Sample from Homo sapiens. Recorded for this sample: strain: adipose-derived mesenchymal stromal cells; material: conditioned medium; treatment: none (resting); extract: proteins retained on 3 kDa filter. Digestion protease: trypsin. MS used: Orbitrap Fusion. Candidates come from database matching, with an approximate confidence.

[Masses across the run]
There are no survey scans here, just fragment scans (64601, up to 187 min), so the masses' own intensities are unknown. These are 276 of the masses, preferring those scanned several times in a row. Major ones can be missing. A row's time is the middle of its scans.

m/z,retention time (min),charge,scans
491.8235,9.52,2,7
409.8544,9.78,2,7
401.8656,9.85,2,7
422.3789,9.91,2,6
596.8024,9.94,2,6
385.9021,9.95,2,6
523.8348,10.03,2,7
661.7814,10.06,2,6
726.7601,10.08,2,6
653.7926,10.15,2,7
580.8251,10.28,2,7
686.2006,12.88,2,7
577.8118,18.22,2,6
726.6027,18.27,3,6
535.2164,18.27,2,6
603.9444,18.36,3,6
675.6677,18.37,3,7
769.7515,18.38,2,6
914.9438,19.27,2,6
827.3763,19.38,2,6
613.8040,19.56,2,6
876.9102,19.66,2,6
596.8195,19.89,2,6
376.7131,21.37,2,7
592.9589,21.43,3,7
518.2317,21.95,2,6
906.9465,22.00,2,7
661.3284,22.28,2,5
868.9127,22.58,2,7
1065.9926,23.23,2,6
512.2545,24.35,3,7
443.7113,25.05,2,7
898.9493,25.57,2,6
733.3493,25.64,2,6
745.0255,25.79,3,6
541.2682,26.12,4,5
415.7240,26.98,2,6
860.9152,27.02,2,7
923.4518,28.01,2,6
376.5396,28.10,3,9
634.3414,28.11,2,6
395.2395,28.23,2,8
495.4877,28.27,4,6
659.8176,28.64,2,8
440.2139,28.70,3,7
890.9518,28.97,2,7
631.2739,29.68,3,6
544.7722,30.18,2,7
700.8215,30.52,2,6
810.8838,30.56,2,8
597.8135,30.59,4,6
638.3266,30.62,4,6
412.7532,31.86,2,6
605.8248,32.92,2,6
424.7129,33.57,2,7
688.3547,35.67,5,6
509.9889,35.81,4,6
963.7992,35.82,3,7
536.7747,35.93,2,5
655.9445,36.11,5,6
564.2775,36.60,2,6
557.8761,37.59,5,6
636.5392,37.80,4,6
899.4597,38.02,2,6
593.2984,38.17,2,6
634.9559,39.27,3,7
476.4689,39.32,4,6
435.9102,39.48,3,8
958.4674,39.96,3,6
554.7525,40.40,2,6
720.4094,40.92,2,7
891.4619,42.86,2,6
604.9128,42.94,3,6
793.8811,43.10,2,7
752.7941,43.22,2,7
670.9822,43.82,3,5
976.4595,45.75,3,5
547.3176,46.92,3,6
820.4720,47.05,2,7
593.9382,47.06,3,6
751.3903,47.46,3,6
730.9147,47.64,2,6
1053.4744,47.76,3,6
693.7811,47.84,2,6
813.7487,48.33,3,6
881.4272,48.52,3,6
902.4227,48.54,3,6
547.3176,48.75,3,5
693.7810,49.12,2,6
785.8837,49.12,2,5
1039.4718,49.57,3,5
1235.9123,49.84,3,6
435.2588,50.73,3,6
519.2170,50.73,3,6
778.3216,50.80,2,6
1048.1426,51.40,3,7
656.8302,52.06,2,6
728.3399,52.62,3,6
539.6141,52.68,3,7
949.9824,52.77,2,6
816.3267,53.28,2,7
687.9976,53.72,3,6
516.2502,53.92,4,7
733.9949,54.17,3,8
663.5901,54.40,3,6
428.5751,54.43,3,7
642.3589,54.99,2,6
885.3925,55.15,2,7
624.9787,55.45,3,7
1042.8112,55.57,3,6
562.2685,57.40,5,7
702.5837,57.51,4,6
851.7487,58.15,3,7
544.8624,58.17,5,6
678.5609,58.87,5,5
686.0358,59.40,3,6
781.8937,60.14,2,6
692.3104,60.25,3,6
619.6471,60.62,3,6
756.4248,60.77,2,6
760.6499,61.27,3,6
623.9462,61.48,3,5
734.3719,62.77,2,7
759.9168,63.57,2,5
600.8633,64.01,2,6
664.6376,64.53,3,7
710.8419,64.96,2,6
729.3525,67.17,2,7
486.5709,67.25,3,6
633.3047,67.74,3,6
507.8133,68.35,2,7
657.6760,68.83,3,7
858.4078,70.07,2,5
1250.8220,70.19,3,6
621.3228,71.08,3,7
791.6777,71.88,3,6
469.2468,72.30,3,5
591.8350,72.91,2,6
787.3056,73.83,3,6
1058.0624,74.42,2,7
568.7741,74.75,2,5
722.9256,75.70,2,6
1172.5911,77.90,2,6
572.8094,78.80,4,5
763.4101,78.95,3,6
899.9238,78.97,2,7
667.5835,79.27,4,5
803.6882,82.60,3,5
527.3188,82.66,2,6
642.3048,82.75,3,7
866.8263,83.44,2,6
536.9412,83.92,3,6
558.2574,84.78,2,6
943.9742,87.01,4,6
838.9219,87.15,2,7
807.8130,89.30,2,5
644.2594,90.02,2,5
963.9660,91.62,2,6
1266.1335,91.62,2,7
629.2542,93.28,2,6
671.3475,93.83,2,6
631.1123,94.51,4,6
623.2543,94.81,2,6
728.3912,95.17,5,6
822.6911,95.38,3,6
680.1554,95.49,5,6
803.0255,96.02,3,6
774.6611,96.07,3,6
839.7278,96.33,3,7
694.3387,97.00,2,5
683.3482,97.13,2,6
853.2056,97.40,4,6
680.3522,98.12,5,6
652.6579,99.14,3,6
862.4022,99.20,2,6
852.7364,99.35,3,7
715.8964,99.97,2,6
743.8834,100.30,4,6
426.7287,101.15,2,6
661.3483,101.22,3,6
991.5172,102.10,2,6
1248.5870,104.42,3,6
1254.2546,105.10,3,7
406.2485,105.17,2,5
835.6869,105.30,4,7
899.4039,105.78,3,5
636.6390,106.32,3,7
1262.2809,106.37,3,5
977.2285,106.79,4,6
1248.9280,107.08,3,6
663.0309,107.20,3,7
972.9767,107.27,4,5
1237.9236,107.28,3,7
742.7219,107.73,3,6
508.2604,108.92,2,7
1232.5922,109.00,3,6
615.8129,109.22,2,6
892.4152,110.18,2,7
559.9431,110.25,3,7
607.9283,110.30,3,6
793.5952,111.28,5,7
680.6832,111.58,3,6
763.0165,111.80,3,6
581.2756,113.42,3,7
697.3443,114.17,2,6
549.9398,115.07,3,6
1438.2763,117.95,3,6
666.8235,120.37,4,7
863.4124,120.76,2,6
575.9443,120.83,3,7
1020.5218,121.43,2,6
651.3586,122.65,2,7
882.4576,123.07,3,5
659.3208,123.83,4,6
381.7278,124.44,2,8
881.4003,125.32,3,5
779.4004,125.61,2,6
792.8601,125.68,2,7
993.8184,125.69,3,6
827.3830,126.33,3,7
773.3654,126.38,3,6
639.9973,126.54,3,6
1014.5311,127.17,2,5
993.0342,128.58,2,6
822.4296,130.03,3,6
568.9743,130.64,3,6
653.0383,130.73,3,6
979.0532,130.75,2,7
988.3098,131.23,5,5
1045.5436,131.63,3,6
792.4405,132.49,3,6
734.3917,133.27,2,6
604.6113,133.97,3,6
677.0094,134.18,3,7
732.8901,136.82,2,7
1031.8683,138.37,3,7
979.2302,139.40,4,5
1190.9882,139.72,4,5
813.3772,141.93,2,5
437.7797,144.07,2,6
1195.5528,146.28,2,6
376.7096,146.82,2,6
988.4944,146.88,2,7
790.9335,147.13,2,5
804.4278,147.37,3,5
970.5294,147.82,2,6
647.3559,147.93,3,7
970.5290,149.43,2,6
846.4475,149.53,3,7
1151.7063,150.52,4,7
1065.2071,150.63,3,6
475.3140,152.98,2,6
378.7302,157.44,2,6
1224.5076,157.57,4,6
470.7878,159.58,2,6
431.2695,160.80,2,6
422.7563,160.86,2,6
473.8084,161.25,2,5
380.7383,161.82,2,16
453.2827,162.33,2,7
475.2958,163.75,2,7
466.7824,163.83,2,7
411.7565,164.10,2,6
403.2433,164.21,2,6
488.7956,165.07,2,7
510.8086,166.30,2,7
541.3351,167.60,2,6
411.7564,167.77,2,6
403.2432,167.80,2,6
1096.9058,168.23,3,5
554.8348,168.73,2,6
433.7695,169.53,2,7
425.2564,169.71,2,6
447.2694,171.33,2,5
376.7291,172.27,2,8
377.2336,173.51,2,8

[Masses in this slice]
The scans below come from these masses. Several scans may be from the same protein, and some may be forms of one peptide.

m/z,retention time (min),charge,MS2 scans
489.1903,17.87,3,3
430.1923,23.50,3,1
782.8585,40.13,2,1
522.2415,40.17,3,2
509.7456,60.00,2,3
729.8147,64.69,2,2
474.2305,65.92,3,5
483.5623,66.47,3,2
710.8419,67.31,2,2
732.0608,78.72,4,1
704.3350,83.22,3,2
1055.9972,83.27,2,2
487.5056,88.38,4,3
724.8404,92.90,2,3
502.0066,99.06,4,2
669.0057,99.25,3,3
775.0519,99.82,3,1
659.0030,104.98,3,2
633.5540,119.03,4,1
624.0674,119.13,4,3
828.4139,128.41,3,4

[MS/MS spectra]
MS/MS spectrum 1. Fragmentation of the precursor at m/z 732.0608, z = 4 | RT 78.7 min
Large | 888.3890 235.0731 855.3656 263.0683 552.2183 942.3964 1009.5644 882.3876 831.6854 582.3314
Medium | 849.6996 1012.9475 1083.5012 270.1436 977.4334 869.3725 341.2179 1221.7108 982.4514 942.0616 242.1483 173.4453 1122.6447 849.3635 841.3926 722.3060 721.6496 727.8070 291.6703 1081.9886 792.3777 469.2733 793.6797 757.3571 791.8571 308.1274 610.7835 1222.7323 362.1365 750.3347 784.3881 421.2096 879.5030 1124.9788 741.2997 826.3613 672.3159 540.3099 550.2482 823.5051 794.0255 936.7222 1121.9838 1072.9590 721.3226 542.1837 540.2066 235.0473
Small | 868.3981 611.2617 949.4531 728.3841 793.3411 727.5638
Fragment assignments: y2 (308.1274), y3 (421.2096), y4 (550.2482), y6 (722.3060), y7 (869.3725), y8 (982.4514), y9 (1083.5012), y10++ (610.7835), y16++ (977.4334), y17++ (1012.9475), y18+++ (721.3226), y19++ (1124.9788), y19+++ (750.3347), y20+++ (793.3411), y21+++ (831.6854), y22+++ (855.3656), y23+++ (888.3890), y24+++ (942.0616), b2 (263.0683), b3 (362.1365), y18-NH3++ (1072.9590), b20-H2O++ (1121.9838), a2 (235.0731), prec-H2O++++ (727.5638), prec-NH3++++ (727.8070), y20+++ isotope (793.6797), y24+++ isotope (942.3964)
Putative IDs: {"TC(cm)VADESHAGC(cm)EK(cm)SLHTLFGDELC(cm)K": "medium, 70%"}

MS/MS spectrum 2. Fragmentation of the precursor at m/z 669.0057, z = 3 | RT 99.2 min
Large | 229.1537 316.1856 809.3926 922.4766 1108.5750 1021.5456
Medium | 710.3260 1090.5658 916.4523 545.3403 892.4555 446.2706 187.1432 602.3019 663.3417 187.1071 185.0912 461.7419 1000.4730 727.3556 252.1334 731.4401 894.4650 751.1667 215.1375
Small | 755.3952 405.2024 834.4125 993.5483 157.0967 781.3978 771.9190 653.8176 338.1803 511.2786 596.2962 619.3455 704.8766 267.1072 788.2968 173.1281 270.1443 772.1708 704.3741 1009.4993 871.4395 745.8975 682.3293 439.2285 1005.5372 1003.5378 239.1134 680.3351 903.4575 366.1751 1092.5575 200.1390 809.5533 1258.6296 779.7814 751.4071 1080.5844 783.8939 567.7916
Fragment assignments: y4 (446.2706), y5 (545.3403), y6 (731.4401), y7 (892.4555), y8 (1005.5372), y9++ (567.7916), y11++ (653.8176), y12++ (727.3556), y13++ (783.8939), y14++ (834.4125), y15+++ (602.3019), b3 (338.1803), b4 (439.2285), b9 (1000.4730), a2 (173.1281)
Putative IDs: {"SLHTLFGDELC(cm)K(cm)VASLR": "medium, 75%"}

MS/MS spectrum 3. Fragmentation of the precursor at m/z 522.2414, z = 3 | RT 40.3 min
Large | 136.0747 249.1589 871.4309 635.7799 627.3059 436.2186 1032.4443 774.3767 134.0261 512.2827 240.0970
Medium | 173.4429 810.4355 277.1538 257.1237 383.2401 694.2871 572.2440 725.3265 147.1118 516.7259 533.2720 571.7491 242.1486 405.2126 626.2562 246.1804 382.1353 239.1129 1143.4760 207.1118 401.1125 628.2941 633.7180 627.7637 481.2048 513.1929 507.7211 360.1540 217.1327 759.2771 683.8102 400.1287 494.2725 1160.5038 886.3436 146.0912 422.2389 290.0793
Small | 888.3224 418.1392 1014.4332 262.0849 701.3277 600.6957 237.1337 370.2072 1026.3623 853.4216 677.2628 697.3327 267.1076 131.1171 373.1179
Fragment assignments: y1 (147.1118), y2 (246.1804), y3 (383.2401), y4 (512.2827), y5 (627.3059), y6 (774.3767), y7 (871.4309), y7++ (436.2186), y8 (1032.4443), y8++ (516.7259), y9 (1160.5038), y11++ (701.3277), b2 (277.1538), b3 (405.2126), b4 (533.2720), b5 (694.2871), y4-H2O (494.2725), y7-H2O (853.4216), y8-H2O (1014.4332), y8-H2O++ (507.7211), y9-NH3 (1143.4760), y9-H2O++ (571.7491), y9-NH3++ (572.2440), y10-H2O++ (635.7799), b5-NH3 (677.2628), a2 (249.1589), int HV (237.1337), int EH-CO (239.1129), int LQ (242.1486), int QQ (257.1237), int QC(cm)-CO (262.0849), int EH (267.1076), int QC(cm) (290.0793), int PFD (360.1540), int LQQ (370.2072), int DEH (382.1353), int QQC(cm) (418.1392), int DEHV (481.2048), int PFDEH (626.2562), int PFDEHV (725.3265), Y immonium (136.0747)
Putative IDs: {"YLQQC(cm)PFDEHVK": "high, 99%"}

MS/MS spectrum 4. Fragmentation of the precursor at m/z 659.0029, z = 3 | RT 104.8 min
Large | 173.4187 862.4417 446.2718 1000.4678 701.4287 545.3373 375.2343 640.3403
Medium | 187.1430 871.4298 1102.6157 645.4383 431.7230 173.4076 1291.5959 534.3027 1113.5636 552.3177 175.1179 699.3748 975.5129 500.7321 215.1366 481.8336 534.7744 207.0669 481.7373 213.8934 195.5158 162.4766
Fragment assignments: y1 (175.1179), y3 (375.2343), y4 (446.2718), y5 (545.3373), y6 (701.4287), y7 (862.4417), y7++ (431.7230), y8 (975.5129), b5 (552.3177), b6 (699.3748), b8 (871.4298), b9 (1000.4678), b9++ (500.7321), b10 (1113.5636), b5-H2O (534.3027), int TL-CO (187.1430), int TL (215.1366)
Putative IDs: {"SLHTLFGDELC(cm)K(fo)VASLR": "fairly high, 90%"}

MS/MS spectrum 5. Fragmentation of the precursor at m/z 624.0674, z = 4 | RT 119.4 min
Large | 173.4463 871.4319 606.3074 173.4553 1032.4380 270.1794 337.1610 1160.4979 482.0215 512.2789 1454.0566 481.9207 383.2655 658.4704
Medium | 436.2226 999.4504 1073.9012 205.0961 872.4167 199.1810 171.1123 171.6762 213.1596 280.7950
Against scan 3, the neutral mass is about 928.54 Da heavier. Recurring here: that scan's y4, y7, y7++, y8 and y9.
Fragment assignments: y4 (512.2789), y7 (871.4319), y7++ (436.2226), y8 (1032.4380), y9 (1160.4979), y16++ (999.4504), b2 (171.1123), b3 (270.1794), b4 (383.2655)
Putative IDs: {"GLVLIAFSQYLQQC(cm)PFDEHVK": "fairly high, 90%"}

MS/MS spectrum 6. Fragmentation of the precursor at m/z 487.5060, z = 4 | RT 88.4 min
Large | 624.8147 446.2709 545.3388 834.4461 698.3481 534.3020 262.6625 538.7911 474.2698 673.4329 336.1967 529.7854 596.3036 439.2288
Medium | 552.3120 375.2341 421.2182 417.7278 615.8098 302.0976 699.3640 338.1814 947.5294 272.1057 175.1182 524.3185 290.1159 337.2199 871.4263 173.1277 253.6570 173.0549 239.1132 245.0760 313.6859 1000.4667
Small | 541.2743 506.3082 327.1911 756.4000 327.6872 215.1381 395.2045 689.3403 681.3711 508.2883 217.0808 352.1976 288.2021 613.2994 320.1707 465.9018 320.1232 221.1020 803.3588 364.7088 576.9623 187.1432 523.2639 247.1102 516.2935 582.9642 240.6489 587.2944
Against scan 4, the neutral mass is about 27.99 Da lighter. Shared peaks include scan 4's b5, b8, b9, y1, y3, y4 and y5. Moved by the same mass, divided by the ion's charge: scan 4's y6 to 673.4329, y7 to 834.4461, y7++ to 417.7278, y8 to 947.5294.
Fragment assignments: y1 (175.1182), y2 (288.2021), y3 (375.2341), y4 (446.2709), y5 (545.3388), y6 (673.4329), y6++ (337.2199), y7 (834.4461), y7++ (417.7278), y8 (947.5294), y8++ (474.2698), y9++ (538.7911), y10++ (596.3036), y11++ (624.8147), y12++ (698.3481), y12+++ (465.9018), y15+++ (582.9642), b3 (338.1814), b4 (439.2288), b5 (552.3120), b7 (756.4000), b8 (871.4263), b9 (1000.4667), y9-H2O++ (529.7854), y10-H2O++ (587.2944), y11-H2O++ (615.8098), y12-H2O++ (689.3403), b3-H2O (320.1707), b4-H2O (421.2182), b5-H2O (534.3020), b6-H2O (681.3711), a2 (173.1277), a5 (524.3185), int GD (173.0549), int TL-CO (187.1432), int TL (215.1381), int DE-CO (217.0808), int HT-H2O (221.1020), int HT (239.1132), int DE (245.0760), int C(cm)K (290.1159), int GDE (302.0976), int FGD (320.1232), int LHT (352.1976)
Putative IDs: {"SLHTLFGDELC(cm)KVASLR": "high, 99%"}

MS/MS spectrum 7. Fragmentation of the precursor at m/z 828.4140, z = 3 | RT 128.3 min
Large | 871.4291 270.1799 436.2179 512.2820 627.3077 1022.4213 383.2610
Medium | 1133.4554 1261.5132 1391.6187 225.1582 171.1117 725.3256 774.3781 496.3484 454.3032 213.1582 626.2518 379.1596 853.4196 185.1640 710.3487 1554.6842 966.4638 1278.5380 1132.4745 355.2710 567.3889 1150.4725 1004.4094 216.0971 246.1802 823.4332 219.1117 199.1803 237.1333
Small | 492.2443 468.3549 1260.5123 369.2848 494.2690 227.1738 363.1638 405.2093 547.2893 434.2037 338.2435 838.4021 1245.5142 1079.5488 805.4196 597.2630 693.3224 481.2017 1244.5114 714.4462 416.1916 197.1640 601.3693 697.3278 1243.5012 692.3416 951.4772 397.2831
Against scan 5, the neutral mass is about 10.02 Da lighter. Recurring here: that scan's b2, b3, b4, y4, y7 and y7++. Shifted by that mass: scan 5's y8 to 1022.4213, y9 to 1150.4725.
Fragment assignments: y2 (246.1802), y4 (512.2820), y5 (627.3077), y6 (774.3781), y7 (871.4291), y7++ (436.2179), y8 (1022.4213), y9 (1150.4725), y10 (1278.5380), y11 (1391.6187), y12 (1554.6842), b2 (171.1117), b3 (270.1799), b4 (383.2610), b5 (496.3484), b6 (567.3889), b7 (714.4462), y4-H2O (494.2690), y7-H2O (853.4196), y8-H2O (1004.4094), y9-H2O (1132.4745), y9-NH3 (1133.4554), y10-NH3 (1261.5132), a4 (355.2710), a5 (468.3549), int LV-CO (185.1640), int LI-CO (199.1803), int LV (213.1582), int SQ (216.0971), int AF (219.1117), int LI (227.1738), int HV (237.1333), int FSQ (363.1638), int SQY (379.1596), int QYL (405.2093), int AFSQ (434.2037), int DEHV (481.2017), int SQYL (492.2443), int PFDEH (626.2518), int PFDEHV (725.3256)
Putative IDs: {"GLVLIAFSQYLQQC(triox)PFDEHVK": "fairly high, 90%"}

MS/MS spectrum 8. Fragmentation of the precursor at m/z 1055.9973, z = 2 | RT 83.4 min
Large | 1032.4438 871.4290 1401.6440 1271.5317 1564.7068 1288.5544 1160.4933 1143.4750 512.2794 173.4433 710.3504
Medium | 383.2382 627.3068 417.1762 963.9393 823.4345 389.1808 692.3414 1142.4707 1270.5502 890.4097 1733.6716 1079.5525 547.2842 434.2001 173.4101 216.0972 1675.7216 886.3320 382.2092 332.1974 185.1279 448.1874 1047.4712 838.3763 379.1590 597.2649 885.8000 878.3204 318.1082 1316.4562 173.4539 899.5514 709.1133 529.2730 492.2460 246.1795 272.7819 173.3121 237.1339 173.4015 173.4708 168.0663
Relative to scan 5, the neutral mass is about 382.26 Da lighter. The peaks in common include that scan's y4, y7, y8 and y9.
Fragment assignments: y2 (246.1795), y3 (383.2382), y4 (512.2794), y5 (627.3068), y7 (871.4290), y8 (1032.4438), y9 (1160.4933), y10 (1288.5544), y11 (1401.6440), y12 (1564.7068), y14++ (890.4097), y15++ (963.9393), b2 (185.1279), b3 (332.1974), b5 (547.2842), b6 (710.3504), b7 (823.4345), b9 (1079.5525), y9-NH3 (1143.4750), y10-H2O (1270.5502), y10-NH3 (1271.5317), y13-NH3 (1675.7216), y13-NH3++ (838.3763), b5-H2O (529.2730), b6-H2O (692.3414), prec-NH3++ (1047.4712), int SQ (216.0972), int HV (237.1339), int SQY (379.1590), int AFSQ (434.2001), int SQYL (492.2460)
Putative IDs: {"IAFSQYLQQC(cm)PFDEHVK": "high, 99%"}

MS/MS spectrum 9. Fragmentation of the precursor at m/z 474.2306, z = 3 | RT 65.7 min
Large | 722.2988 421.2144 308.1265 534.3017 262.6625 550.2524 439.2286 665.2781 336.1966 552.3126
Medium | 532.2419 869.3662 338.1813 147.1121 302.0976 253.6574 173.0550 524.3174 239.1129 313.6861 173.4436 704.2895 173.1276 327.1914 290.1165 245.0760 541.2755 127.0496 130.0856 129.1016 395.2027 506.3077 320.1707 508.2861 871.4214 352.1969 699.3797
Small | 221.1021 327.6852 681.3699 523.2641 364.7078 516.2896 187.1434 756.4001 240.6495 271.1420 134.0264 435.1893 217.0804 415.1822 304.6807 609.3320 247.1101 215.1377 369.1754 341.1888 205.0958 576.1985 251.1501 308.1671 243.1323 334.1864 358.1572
Compared with scan 6, this peptide measures about 526.32 Da lighter. The peaks in common include that scan's b3, b4, b5, b7 and b8. Shifted by that mass, divided by the ion's charge: scan 6's y6 to 147.1121 (y1 here), y7 to 308.1265 (y2 here), y8 to 421.2144 (y3 here), y12++ to 435.1893 (y7++ here).
Fragment assignments: y1 (147.1121), y2 (308.1265), y3 (421.2144), y4 (550.2524), y5 (665.2781), y6 (722.2988), y7 (869.3662), y7++ (435.1893), b3 (338.1813), b4 (439.2286), b5 (552.3126), b6 (699.3797), b7 (756.4001), b8 (871.4214), y1-H2O (129.1016), y1-NH3 (130.0856), y2-H2O (290.1165), y4-H2O (532.2419), y6-H2O (704.2895), b3-H2O (320.1707), b5-H2O (534.3017), b6-H2O (681.3699), b6-H2O++ (341.1888), a2 (173.1276), a5 (524.3174), int GD (173.0550), int TL-CO (187.1434), int FG (205.0958), int TL (215.1377), int DE-CO (217.0804), int HT-H2O (221.1021), int HT (239.1129), int EL (243.1323), int DE (245.0760), int LH (251.1501), int GDE (302.0976), int LHT-H2O (334.1864), int LHT (352.1969), int DEL (358.1572), int GDEL (415.1822)
Putative IDs: {"SLHTLFGDELC(cm)K": "high, 99%"}

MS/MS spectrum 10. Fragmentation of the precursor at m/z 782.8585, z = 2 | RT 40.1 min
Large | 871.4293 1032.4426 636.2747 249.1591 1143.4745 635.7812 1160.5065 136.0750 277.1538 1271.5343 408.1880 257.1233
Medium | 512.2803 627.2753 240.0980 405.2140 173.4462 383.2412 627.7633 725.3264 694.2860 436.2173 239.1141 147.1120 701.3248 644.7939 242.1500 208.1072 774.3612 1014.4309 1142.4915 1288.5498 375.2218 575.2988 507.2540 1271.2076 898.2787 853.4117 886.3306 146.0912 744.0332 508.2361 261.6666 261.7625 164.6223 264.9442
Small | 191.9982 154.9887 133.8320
Same neutral mass as scan 3, at another charge and at about the same time. Shared peaks include scan 3's y1, y3, y4, y7, y7++, y8, y9 and y11++.
Fragment assignments: y1 (147.1120), y3 (383.2412), y4 (512.2803), y7 (871.4293), y7++ (436.2173), y8 (1032.4426), y9 (1160.5065), y10 (1288.5498), y11++ (701.3248), b2 (277.1538), b3 (405.2140), b5 (694.2860), y7-H2O (853.4117), y8-H2O (1014.4309), y9-H2O (1142.4915), y9-NH3 (1143.4745), y10-NH3 (1271.5343), y10-H2O++ (635.7812), y10-NH3++ (636.2747), a2 (249.1591), int LQ (242.1500), int QQ (257.1233), int PFDEHV (725.3264), Y immonium (136.0750)
Putative IDs: {"YLQQC(cm)PFDEHVK": "high, 99%"}

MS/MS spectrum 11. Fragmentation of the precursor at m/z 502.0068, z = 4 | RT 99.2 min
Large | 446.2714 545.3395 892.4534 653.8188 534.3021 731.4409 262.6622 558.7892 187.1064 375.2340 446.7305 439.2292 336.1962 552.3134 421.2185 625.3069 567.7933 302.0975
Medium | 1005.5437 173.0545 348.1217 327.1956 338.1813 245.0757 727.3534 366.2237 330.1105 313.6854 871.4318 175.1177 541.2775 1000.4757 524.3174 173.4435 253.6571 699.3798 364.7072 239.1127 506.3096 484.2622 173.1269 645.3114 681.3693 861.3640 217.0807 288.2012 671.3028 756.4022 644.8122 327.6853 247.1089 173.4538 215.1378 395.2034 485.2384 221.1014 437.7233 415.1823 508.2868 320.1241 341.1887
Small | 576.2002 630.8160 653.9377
Compared with scan 6, the neutral mass is about 58.00 Da heavier. The peaks in common include that scan's b7, b8, b9, y1, y2, y3, y4 and y5. Moved by the same mass, divided by the ion's charge: that scan's y6 to 731.4409, y6++ to 366.2237, y7 to 892.4534, y7++ to 446.7305, y8 to 1005.5437.
Fragment assignments: y1 (175.1177), y2 (288.2012), y3 (375.2340), y4 (446.2714), y5 (545.3395), y6 (731.4409), y6++ (366.2237), y7 (892.4534), y7++ (446.7305), y8 (1005.5437), y9++ (567.7933), y10++ (625.3069), y11++ (653.8188), y12++ (727.3534), y12+++ (485.2384), b3 (338.1813), b4 (439.2292), b5 (552.3134), b6 (699.3798), b7 (756.4022), b8 (871.4318), b9 (1000.4757), y7-H2O++ (437.7233), y9-H2O++ (558.7892), y11-H2O++ (644.8122), b4-H2O (421.2185), b5-H2O (534.3021), b6-H2O (681.3693), b6-H2O++ (341.1887), a2 (173.1269), a5 (524.3174), int GD (173.0545), int TL (215.1378), int DE-CO (217.0807), int HT-H2O (221.1014), int HT (239.1127), int DE (245.0757), int GDE (302.0975), int FGD (320.1241), int C(cm)K(cm) (348.1217), int GDEL (415.1823), y11-H2O++ isotope (645.3114)
Putative IDs: {"SLHTLFGDELC(cm)K(cm)VASLR": "medium, 75%"}

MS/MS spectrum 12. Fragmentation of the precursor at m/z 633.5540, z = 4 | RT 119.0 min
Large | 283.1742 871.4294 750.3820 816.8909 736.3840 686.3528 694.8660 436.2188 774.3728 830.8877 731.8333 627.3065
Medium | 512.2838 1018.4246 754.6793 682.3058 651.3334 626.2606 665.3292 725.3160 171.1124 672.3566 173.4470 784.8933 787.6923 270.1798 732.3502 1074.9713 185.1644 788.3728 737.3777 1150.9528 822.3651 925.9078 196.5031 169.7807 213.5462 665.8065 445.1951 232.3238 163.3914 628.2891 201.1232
Fragment assignments: nothing assigned
Putative IDs: none found

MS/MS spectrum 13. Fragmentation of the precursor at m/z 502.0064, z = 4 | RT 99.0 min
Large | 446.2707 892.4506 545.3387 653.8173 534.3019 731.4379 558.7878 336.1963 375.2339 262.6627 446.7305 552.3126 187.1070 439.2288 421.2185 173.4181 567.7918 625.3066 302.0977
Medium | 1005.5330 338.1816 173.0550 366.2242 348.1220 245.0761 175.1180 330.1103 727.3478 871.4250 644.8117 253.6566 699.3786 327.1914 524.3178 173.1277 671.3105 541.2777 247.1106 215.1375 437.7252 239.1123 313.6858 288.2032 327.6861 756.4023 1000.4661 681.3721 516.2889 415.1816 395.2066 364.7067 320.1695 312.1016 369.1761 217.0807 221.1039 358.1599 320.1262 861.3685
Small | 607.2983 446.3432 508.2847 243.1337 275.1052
Against scan 6, the neutral mass is about 58.00 Da heavier. Shared peaks include that scan's b7, b8, b9, y1, y2, y3, y4 and y5. Shifted by that mass, divided by the ion's charge: that scan's y6 to 731.4379, y6++ to 366.2242, y7 to 892.4506, y7++ to 446.7305, y8 to 1005.5330.
Fragment assignments: y1 (175.1180), y2 (288.2032), y3 (375.2339), y4 (446.2707), y5 (545.3387), y6 (731.4379), y6++ (366.2242), y7 (892.4506), y7++ (446.7305), y8 (1005.5330), y9++ (567.7918), y10++ (625.3066), y11++ (653.8173), y12++ (727.3478), b3 (338.1816), b4 (439.2288), b5 (552.3126), b6 (699.3786), b7 (756.4023), b8 (871.4250), b9 (1000.4661), y7-H2O++ (437.7252), y9-H2O++ (558.7878), y11-H2O++ (644.8117), b3-H2O (320.1695), b4-H2O (421.2185), b5-H2O (534.3019), b6-H2O (681.3721), a2 (173.1277), a5 (524.3178), int GD (173.0550), int TL (215.1375), int DE-CO (217.0807), int HT-H2O (221.1039), int HT (239.1123), int EL (243.1337), int DE (245.0761), int LC(cm)-CO (247.1106), int LC(cm) (275.1052), int GDE (302.0977), int C(cm)K(cm)-CO (320.1262), int C(cm)K(cm) (348.1220), int DEL (358.1599), int GDEL (415.1816)
Putative IDs: {"SLHTLFGDELC(cm)K(cm)VASLR": "medium, 75%"}

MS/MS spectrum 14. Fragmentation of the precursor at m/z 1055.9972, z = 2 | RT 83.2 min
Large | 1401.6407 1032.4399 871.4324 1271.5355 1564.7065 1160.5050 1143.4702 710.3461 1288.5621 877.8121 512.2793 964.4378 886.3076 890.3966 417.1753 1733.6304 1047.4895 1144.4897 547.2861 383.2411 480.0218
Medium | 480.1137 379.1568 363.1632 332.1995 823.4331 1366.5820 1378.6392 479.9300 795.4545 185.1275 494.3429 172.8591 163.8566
The same precursor as scan 8 and at about the same time. The peaks in common include scan 8's y4, y7, y8, y9, y10, y11, y12 and y14++.
Fragment assignments: y3 (383.2411), y4 (512.2793), y7 (871.4324), y8 (1032.4399), y9 (1160.5050), y10 (1288.5621), y11 (1401.6407), y12 (1564.7065), y14++ (890.3966), b2 (185.1275), b3 (332.1995), b5 (547.2861), b6 (710.3461), b7 (823.4331), y9-NH3 (1143.4702), y10-NH3 (1271.5355), prec-NH3++ (1047.4895), int FSQ (363.1632)
Putative IDs: {"IAFSQYLQQC(cm)PFDEHVK": "high, 99%"}

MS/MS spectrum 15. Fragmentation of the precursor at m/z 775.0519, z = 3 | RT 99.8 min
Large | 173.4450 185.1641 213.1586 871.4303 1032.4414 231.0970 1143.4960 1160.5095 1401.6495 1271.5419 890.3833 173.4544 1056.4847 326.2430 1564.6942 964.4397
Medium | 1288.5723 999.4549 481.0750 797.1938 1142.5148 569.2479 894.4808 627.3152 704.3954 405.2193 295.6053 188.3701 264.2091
Against scan 5, the neutral mass is about 170.11 Da lighter. The peaks in common include that scan's y7, y8, y9 and y16++. Shifted by that mass: that scan's b4 to 213.1586 (b2 here).
Fragment assignments: y5 (627.3152), y7 (871.4303), y8 (1032.4414), y9 (1160.5095), y10 (1288.5723), y11 (1401.6495), y12 (1564.6942), y16++ (999.4549), b2 (213.1586), b3 (326.2430), y9-H2O (1142.5148), y9-NH3 (1143.4960), y10-NH3 (1271.5419), a2 (185.1641)
Putative IDs: {"VLIAFSQYLQQC(cm)PFDEHVK": "high, 99%"}

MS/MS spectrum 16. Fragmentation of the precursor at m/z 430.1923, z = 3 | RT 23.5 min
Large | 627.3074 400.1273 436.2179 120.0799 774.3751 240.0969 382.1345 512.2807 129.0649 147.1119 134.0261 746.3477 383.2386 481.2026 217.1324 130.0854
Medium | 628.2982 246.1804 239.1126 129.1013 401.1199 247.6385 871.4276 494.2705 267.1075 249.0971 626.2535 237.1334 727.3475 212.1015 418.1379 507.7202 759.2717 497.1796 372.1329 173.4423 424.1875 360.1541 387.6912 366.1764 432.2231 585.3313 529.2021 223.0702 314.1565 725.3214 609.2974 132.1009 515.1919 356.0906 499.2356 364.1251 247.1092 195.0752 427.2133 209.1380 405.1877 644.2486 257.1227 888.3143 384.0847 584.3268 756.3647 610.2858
Compared with scan 3, the neutral mass is about 276.15 Da lighter. Recurring here: scan 3's y1, y2, y3, y4, y5, y6, y7 and y7++. Moved by the same mass: that scan's b4 to 257.1227 (b2 here), b5 to 418.1379 (b3 here).
Fragment assignments: y1 (147.1119), y2 (246.1804), y3 (383.2386), y4 (512.2807), y5 (627.3074), y5++ (314.1565), y6 (774.3751), y6++ (387.6912), y7 (871.4276), y7++ (436.2179), b2 (257.1227), b3 (418.1379), b4 (515.1919), y1-H2O (129.1013), y1-NH3 (130.0854), y4-H2O (494.2705), y4-H2O++ (247.6385), y5-H2O (609.2974), y5-NH3 (610.2858), y6-H2O (756.3647), y7-H2O++ (427.2133), y8-H2O++ (507.7202), b2-H2O (239.1126), b2-NH3 (240.0969), b3-H2O (400.1273), b4-H2O (497.1796), b5-H2O (644.2486), b6-H2O (759.2717), b7-H2O (888.3143), prec-H2O+++ (424.1875), int HV-CO (209.1380), int HV (237.1334), int EH-H2O (249.0971), int EH (267.1075), int PFD (360.1541), int DEH-H2O (364.1251), int EHV (366.1764), int DEH (382.1345), int DEHV (481.2026), int FDEH (529.2021), int PFDEH (626.2535), int PFDEHV (725.3214), F immonium (120.0799)
Putative IDs: {"QQC(cm)PFDEHVK": "high, 99%"}

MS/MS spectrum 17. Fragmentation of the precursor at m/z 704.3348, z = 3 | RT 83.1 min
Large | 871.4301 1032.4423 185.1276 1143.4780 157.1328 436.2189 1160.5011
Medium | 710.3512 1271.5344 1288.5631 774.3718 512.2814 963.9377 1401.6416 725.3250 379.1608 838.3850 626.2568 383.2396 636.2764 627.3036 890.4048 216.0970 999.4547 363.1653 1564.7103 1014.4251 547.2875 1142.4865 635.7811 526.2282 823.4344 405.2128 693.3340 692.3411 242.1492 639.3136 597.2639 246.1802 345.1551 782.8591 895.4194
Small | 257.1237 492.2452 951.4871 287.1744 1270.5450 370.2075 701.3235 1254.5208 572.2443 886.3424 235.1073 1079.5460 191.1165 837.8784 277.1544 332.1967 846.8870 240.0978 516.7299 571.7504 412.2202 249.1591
Same neutral mass as scan 8, at another charge and at about the same time. Shared peaks include scan 8's y7, y8, y9, y10, y11, y12, y14++ and y15++.
Fragment assignments: y2 (246.1802), y3 (383.2396), y4 (512.2814), y5 (627.3036), y6 (774.3718), y7 (871.4301), y7++ (436.2189), y8 (1032.4423), y8++ (516.7299), y9 (1160.5011), y10 (1288.5631), y11 (1401.6416), y11++ (701.3235), y12 (1564.7103), y12++ (782.8591), y13++ (846.8870), y14++ (890.4048), y15++ (963.9377), y16++ (999.4547), b2 (185.1276), b3 (332.1967), b5 (547.2875), b6 (710.3512), b7 (823.4344), b8 (951.4871), b9 (1079.5460), y8-H2O (1014.4251), y9-H2O (1142.4865), y9-NH3 (1143.4780), y9-H2O++ (571.7504), y9-NH3++ (572.2443), y10-H2O (1270.5450), y10-NH3 (1271.5344), y10-H2O++ (635.7811), y10-NH3++ (636.2764), y13-H2O++ (837.8784), b6-H2O (692.3411), a2 (157.1328), int SQ (216.0970), int FS (235.1073), int LQ (242.1492), int YL-CO (249.1591), int QQ (257.1237), int YL (277.1544), int FSQ-H2O (345.1551), int FSQ (363.1653), int LQQ (370.2075), int SQY (379.1608), int QYL (405.2128), int SQYL (492.2452), int FSQY (526.2282), int PFDEH (626.2568), int PFDEHV (725.3250)
Putative IDs: {"IAFSQYLQQC(cm)PFDEHVK": "high, 99%"}

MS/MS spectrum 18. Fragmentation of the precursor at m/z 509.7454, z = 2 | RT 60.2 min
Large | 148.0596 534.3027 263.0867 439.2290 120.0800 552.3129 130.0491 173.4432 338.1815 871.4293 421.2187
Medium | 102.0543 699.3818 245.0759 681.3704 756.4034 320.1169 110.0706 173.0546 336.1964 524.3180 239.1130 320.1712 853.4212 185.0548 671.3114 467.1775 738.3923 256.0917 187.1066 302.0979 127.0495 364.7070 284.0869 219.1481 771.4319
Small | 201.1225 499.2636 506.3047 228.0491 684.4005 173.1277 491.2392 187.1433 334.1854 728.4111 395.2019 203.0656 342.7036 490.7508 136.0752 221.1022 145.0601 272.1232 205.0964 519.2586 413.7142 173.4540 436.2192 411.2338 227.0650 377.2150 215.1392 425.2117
Against scan 9, this peptide measures about 402.19 Da lighter. Recurring here: scan 9's b3, b4, b5, b6, b7 and b8. Moved by the same mass: scan 9's y4 to 148.0596 (y1 here), y5 to 263.0867 (y2 here), y7 to 467.1775 (y4 here).
Fragment assignments: y1 (148.0596), y2 (263.0867), y4 (467.1775), b2 (201.1225), b3 (338.1815), b4 (439.2290), b5 (552.3129), b6 (699.3818), b7 (756.4034), b8 (871.4293), b8++ (436.2192), y1-H2O (130.0491), y2-H2O (245.0759), y3-H2O (302.0979), b3-H2O (320.1712), b4-H2O (421.2187), b5-H2O (534.3027), b6-H2O (681.3704), b7-H2O (738.3923), b8-H2O (853.4212), a2 (173.1277), a4 (411.2338), a5 (524.3180), a7 (728.4111), int GD-CO (145.0601), int GD (173.0546), int TL-CO (187.1433), int FG (205.0964), int TL (215.1392), int HT-H2O (221.1022), int HT (239.1130), int HTLF (499.2636), E immonium (102.0543), H immonium (110.0706), F immonium (120.0800)
Putative IDs: {"SLHTLFGDE": "high, 99%"}

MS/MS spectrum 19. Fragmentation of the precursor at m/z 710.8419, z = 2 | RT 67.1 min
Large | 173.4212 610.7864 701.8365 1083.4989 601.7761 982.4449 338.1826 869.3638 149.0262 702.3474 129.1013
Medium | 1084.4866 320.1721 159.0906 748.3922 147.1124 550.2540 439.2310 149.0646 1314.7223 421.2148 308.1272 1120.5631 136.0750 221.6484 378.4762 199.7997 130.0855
Same neutral mass as scan 9, at another charge. Recurring here: scan 9's b3, b4, y1, y2, y3, y4 and y7.
Fragment assignments: y1 (147.1124), y2 (308.1272), y3 (421.2148), y4 (550.2540), y7 (869.3638), y8 (982.4449), y9 (1083.4989), y10++ (610.7864), b3 (338.1826), b4 (439.2310), y1-H2O (129.1013), y1-NH3 (130.0855), y10-H2O++ (601.7761), b3-H2O (320.1721), prec-H2O++ (701.8365)
Putative IDs: {"SLHTLFGDELC(cm)K": "high, 99%"}

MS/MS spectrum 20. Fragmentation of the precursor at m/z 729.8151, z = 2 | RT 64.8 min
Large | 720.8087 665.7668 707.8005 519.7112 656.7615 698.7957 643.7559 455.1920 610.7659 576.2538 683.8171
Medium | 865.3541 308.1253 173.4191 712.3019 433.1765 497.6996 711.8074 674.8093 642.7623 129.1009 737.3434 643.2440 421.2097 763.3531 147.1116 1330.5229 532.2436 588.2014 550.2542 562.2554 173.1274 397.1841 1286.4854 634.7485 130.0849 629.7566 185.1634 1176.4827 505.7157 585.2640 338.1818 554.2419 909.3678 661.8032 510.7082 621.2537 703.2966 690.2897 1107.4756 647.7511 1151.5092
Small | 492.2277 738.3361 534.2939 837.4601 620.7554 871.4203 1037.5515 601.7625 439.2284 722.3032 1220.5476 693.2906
Fragment assignments: nothing assigned
Putative IDs: no confident match

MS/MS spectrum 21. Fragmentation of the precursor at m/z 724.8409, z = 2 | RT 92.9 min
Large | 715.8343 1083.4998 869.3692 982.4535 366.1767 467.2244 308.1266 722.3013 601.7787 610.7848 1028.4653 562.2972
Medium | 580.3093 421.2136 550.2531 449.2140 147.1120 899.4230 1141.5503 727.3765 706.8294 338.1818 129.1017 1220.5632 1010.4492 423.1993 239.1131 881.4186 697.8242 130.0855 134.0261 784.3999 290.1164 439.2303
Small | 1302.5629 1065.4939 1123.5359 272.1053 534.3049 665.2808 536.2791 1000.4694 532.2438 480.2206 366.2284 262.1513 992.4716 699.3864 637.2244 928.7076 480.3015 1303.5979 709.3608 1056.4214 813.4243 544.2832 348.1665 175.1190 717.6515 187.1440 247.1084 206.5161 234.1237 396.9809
Relative to scan 9, this peptide measures about 28.00 Da heavier. The peaks in common include scan 9's y1, y2, y3, y4, y5, y6 and y7. Shifted by that mass: that scan's b3 to 366.1767, b4 to 467.2244, b5 to 580.3093, b6 to 727.3765, b7 to 784.3999.
Fragment assignments: y1 (147.1120), y2 (308.1266), y3 (421.2136), y4 (550.2531), y5 (665.2808), y6 (722.3013), y7 (869.3692), y8 (982.4535), y9 (1083.4998), y10 (1220.5632), y10++ (610.7848), b3 (366.1767), b4 (467.2244), b5 (580.3093), b6 (727.3765), b7 (784.3999), b8 (899.4230), b9 (1028.4653), b10 (1141.5503), b11 (1302.5629), y1-H2O (129.1017), y1-NH3 (130.0855), y2-H2O (290.1164), y4-H2O (532.2438), y9-H2O (1065.4939), y10-H2O++ (601.7787), b3-H2O (348.1665), b4-H2O (449.2140), b5-H2O (562.2972), b6-H2O (709.3608), b8-H2O (881.4186), b9-H2O (1010.4492), b10-H2O (1123.5359), a3 (338.1818), a4 (439.2303), a6 (699.3864), a9 (1000.4694), prec-H2O++ (715.8343), int HT (239.1131)
Putative IDs: {"(fo)-SLHTLFGDELC(cm)K": "medium, 70%", "S(fo)LHTLFGDELC(cm)K": "very low, 20%"}
The site of the modification is ambiguous.

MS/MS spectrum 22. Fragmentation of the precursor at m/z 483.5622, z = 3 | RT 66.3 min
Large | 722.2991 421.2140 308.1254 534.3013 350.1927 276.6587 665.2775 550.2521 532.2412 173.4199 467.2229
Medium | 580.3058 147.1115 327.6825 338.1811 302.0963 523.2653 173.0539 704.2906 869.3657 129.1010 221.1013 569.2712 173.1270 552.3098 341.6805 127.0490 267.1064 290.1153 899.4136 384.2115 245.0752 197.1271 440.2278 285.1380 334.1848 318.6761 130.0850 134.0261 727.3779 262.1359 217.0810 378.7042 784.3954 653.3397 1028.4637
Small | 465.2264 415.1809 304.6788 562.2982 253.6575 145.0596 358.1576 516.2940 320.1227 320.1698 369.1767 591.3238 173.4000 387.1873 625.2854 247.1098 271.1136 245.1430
Against scan 9, this peptide measures about 27.99 Da heavier. Shared peaks include that scan's b3, y1, y2, y3, y4, y5, y6 and y7. Shifted by that mass: that scan's b4 to 467.2229, b5 to 580.3058, b6 to 727.3779, b7 to 784.3954, b8 to 899.4136.
Fragment assignments: y1 (147.1115), y2 (308.1254), y3 (421.2140), y4 (550.2521), y5 (665.2775), y6 (722.2991), y7 (869.3657), b3 (338.1811), b4 (467.2229), b5 (580.3058), b6 (727.3779), b7 (784.3954), b8 (899.4136), b9 (1028.4637), y1-H2O (129.1010), y1-NH3 (130.0850), y2-H2O (290.1153), y4-H2O (532.2412), y6-H2O (704.2906), b3-H2O (320.1698), b5-H2O (562.2982), a2 (173.1270), a5 (552.3098), int GD-CO (145.0596), int GD (173.0539), int DE-CO (217.0810), int DE (245.0752), int HT(fo) (267.1064), int GDE (302.0963), int FGD (320.1227), int DEL (358.1576), int GDEL (415.1809)
Putative IDs: {"SLHT(fo)LFGDELC(cm)K": "fairly high, 90%"}

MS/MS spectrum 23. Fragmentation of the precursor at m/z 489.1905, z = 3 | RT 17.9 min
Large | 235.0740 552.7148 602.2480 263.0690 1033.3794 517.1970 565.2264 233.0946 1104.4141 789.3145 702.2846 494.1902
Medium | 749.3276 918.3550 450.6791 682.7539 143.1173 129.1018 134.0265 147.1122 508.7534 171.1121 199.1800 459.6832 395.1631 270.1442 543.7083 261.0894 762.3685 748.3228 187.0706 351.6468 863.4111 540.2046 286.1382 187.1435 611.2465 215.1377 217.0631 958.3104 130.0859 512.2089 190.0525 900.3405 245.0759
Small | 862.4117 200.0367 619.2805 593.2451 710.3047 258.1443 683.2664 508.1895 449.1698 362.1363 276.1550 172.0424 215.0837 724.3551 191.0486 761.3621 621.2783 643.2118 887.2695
Fragment assignments: y1 (147.1122), y2 (276.1550), y4 (494.1902), y5 (565.2264), y6 (702.2846), y6++ (351.6468), y7 (789.3145), y7++ (395.1631), y8 (918.3550), y8++ (459.6832), y9 (1033.3794), y9++ (517.1970), y10 (1104.4141), y10++ (552.7148), y11++ (602.2480), y12++ (682.7539), b2 (263.0690), b3 (362.1363), y1-H2O (129.1018), y1-NH3 (130.0859), y2-H2O (258.1443), y8-H2O (900.3405), y8-H2O++ (450.6791), y9-H2O++ (508.1895), y10-H2O++ (543.7083), y11-H2O++ (593.2451), a2 (235.0740), int VA-CO (143.1173), int VA (171.1121), int AD (187.0706), int C(cm)V-CO (233.0946), int DE (245.0759), int C(cm)V (261.0894), int VAD (286.1382)
Putative IDs: {"TC(cm)VADESHAGC(cm)EK": "high, 99%"}

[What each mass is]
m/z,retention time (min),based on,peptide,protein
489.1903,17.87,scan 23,TC(cm)VADESHAGC(cm)EK,"ALB of Bos taurus, a contaminant"
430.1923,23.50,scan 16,QQC(cm)PFDEHVK,"ALB of Bos taurus, a contaminant"
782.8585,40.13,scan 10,YLQQC(cm)PFDEHVK,"ALB of Bos taurus, a contaminant"
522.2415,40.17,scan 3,YLQQC(cm)PFDEHVK,"ALB of Bos taurus, a contaminant"
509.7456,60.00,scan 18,SLHTLFGDE,"ALB of Bos taurus, a contaminant"
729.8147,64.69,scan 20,unknown,-
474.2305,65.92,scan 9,SLHTLFGDELC(cm)K,"ALB of Bos taurus, a contaminant"
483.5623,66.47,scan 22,SLHT(fo)LFGDELC(cm)K,"ALB of Bos taurus, a contaminant"
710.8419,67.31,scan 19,SLHTLFGDELC(cm)K,"ALB of Bos taurus, a contaminant"
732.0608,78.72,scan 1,TC(cm)VADESHAGC(cm)EK(cm)SLHTLFGDELC(cm)K (uncertain),"ALB of Bos taurus, a contaminant, if the peptide is right"
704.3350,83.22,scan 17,IAFSQYLQQC(cm)PFDEHVK,"ALB of Bos taurus, a contaminant"
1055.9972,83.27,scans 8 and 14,IAFSQYLQQC(cm)PFDEHVK,"ALB of Bos taurus, a contaminant"
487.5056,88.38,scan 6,SLHTLFGDELC(cm)KVASLR,"ALB of Bos taurus, a contaminant"
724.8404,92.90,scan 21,(fo)-SLHTLFGDELC(cm)K (site uncertain),"ALB of Bos taurus, a contaminant"
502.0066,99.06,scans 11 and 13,SLHTLFGDELC(cm)K(cm)VASLR (uncertain),"ALB of Bos taurus, a contaminant, if the peptide is right"
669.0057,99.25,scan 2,SLHTLFGDELC(cm)K(cm)VASLR (uncertain),"ALB of Bos taurus, a contaminant, if the peptide is right"
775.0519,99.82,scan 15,VLIAFSQYLQQC(cm)PFDEHVK,"ALB of Bos taurus, a contaminant"
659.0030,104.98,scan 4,SLHTLFGDELC(cm)K(fo)VASLR,"ALB of Bos taurus, a contaminant"
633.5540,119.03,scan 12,unknown,-
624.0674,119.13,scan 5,GLVLIAFSQYLQQC(cm)PFDEHVK,"ALB of Bos taurus, a contaminant"
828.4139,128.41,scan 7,GLVLIAFSQYLQQC(triox)PFDEHVK,"ALB of Bos taurus, a contaminant"

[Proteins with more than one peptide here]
- Scans 3, 4, 5, 6, 7, 8, 9, 10, 14, 15, 16, 17, 18, 19, 21, 22 and 23: 9 peptides of Albumin (ALB, P02769, Bos taurus), a common contaminant. These scans cover residues 45-65 and 76-105 of its 607 residues. Scans 1, 2, 11 and 13 may belong here too.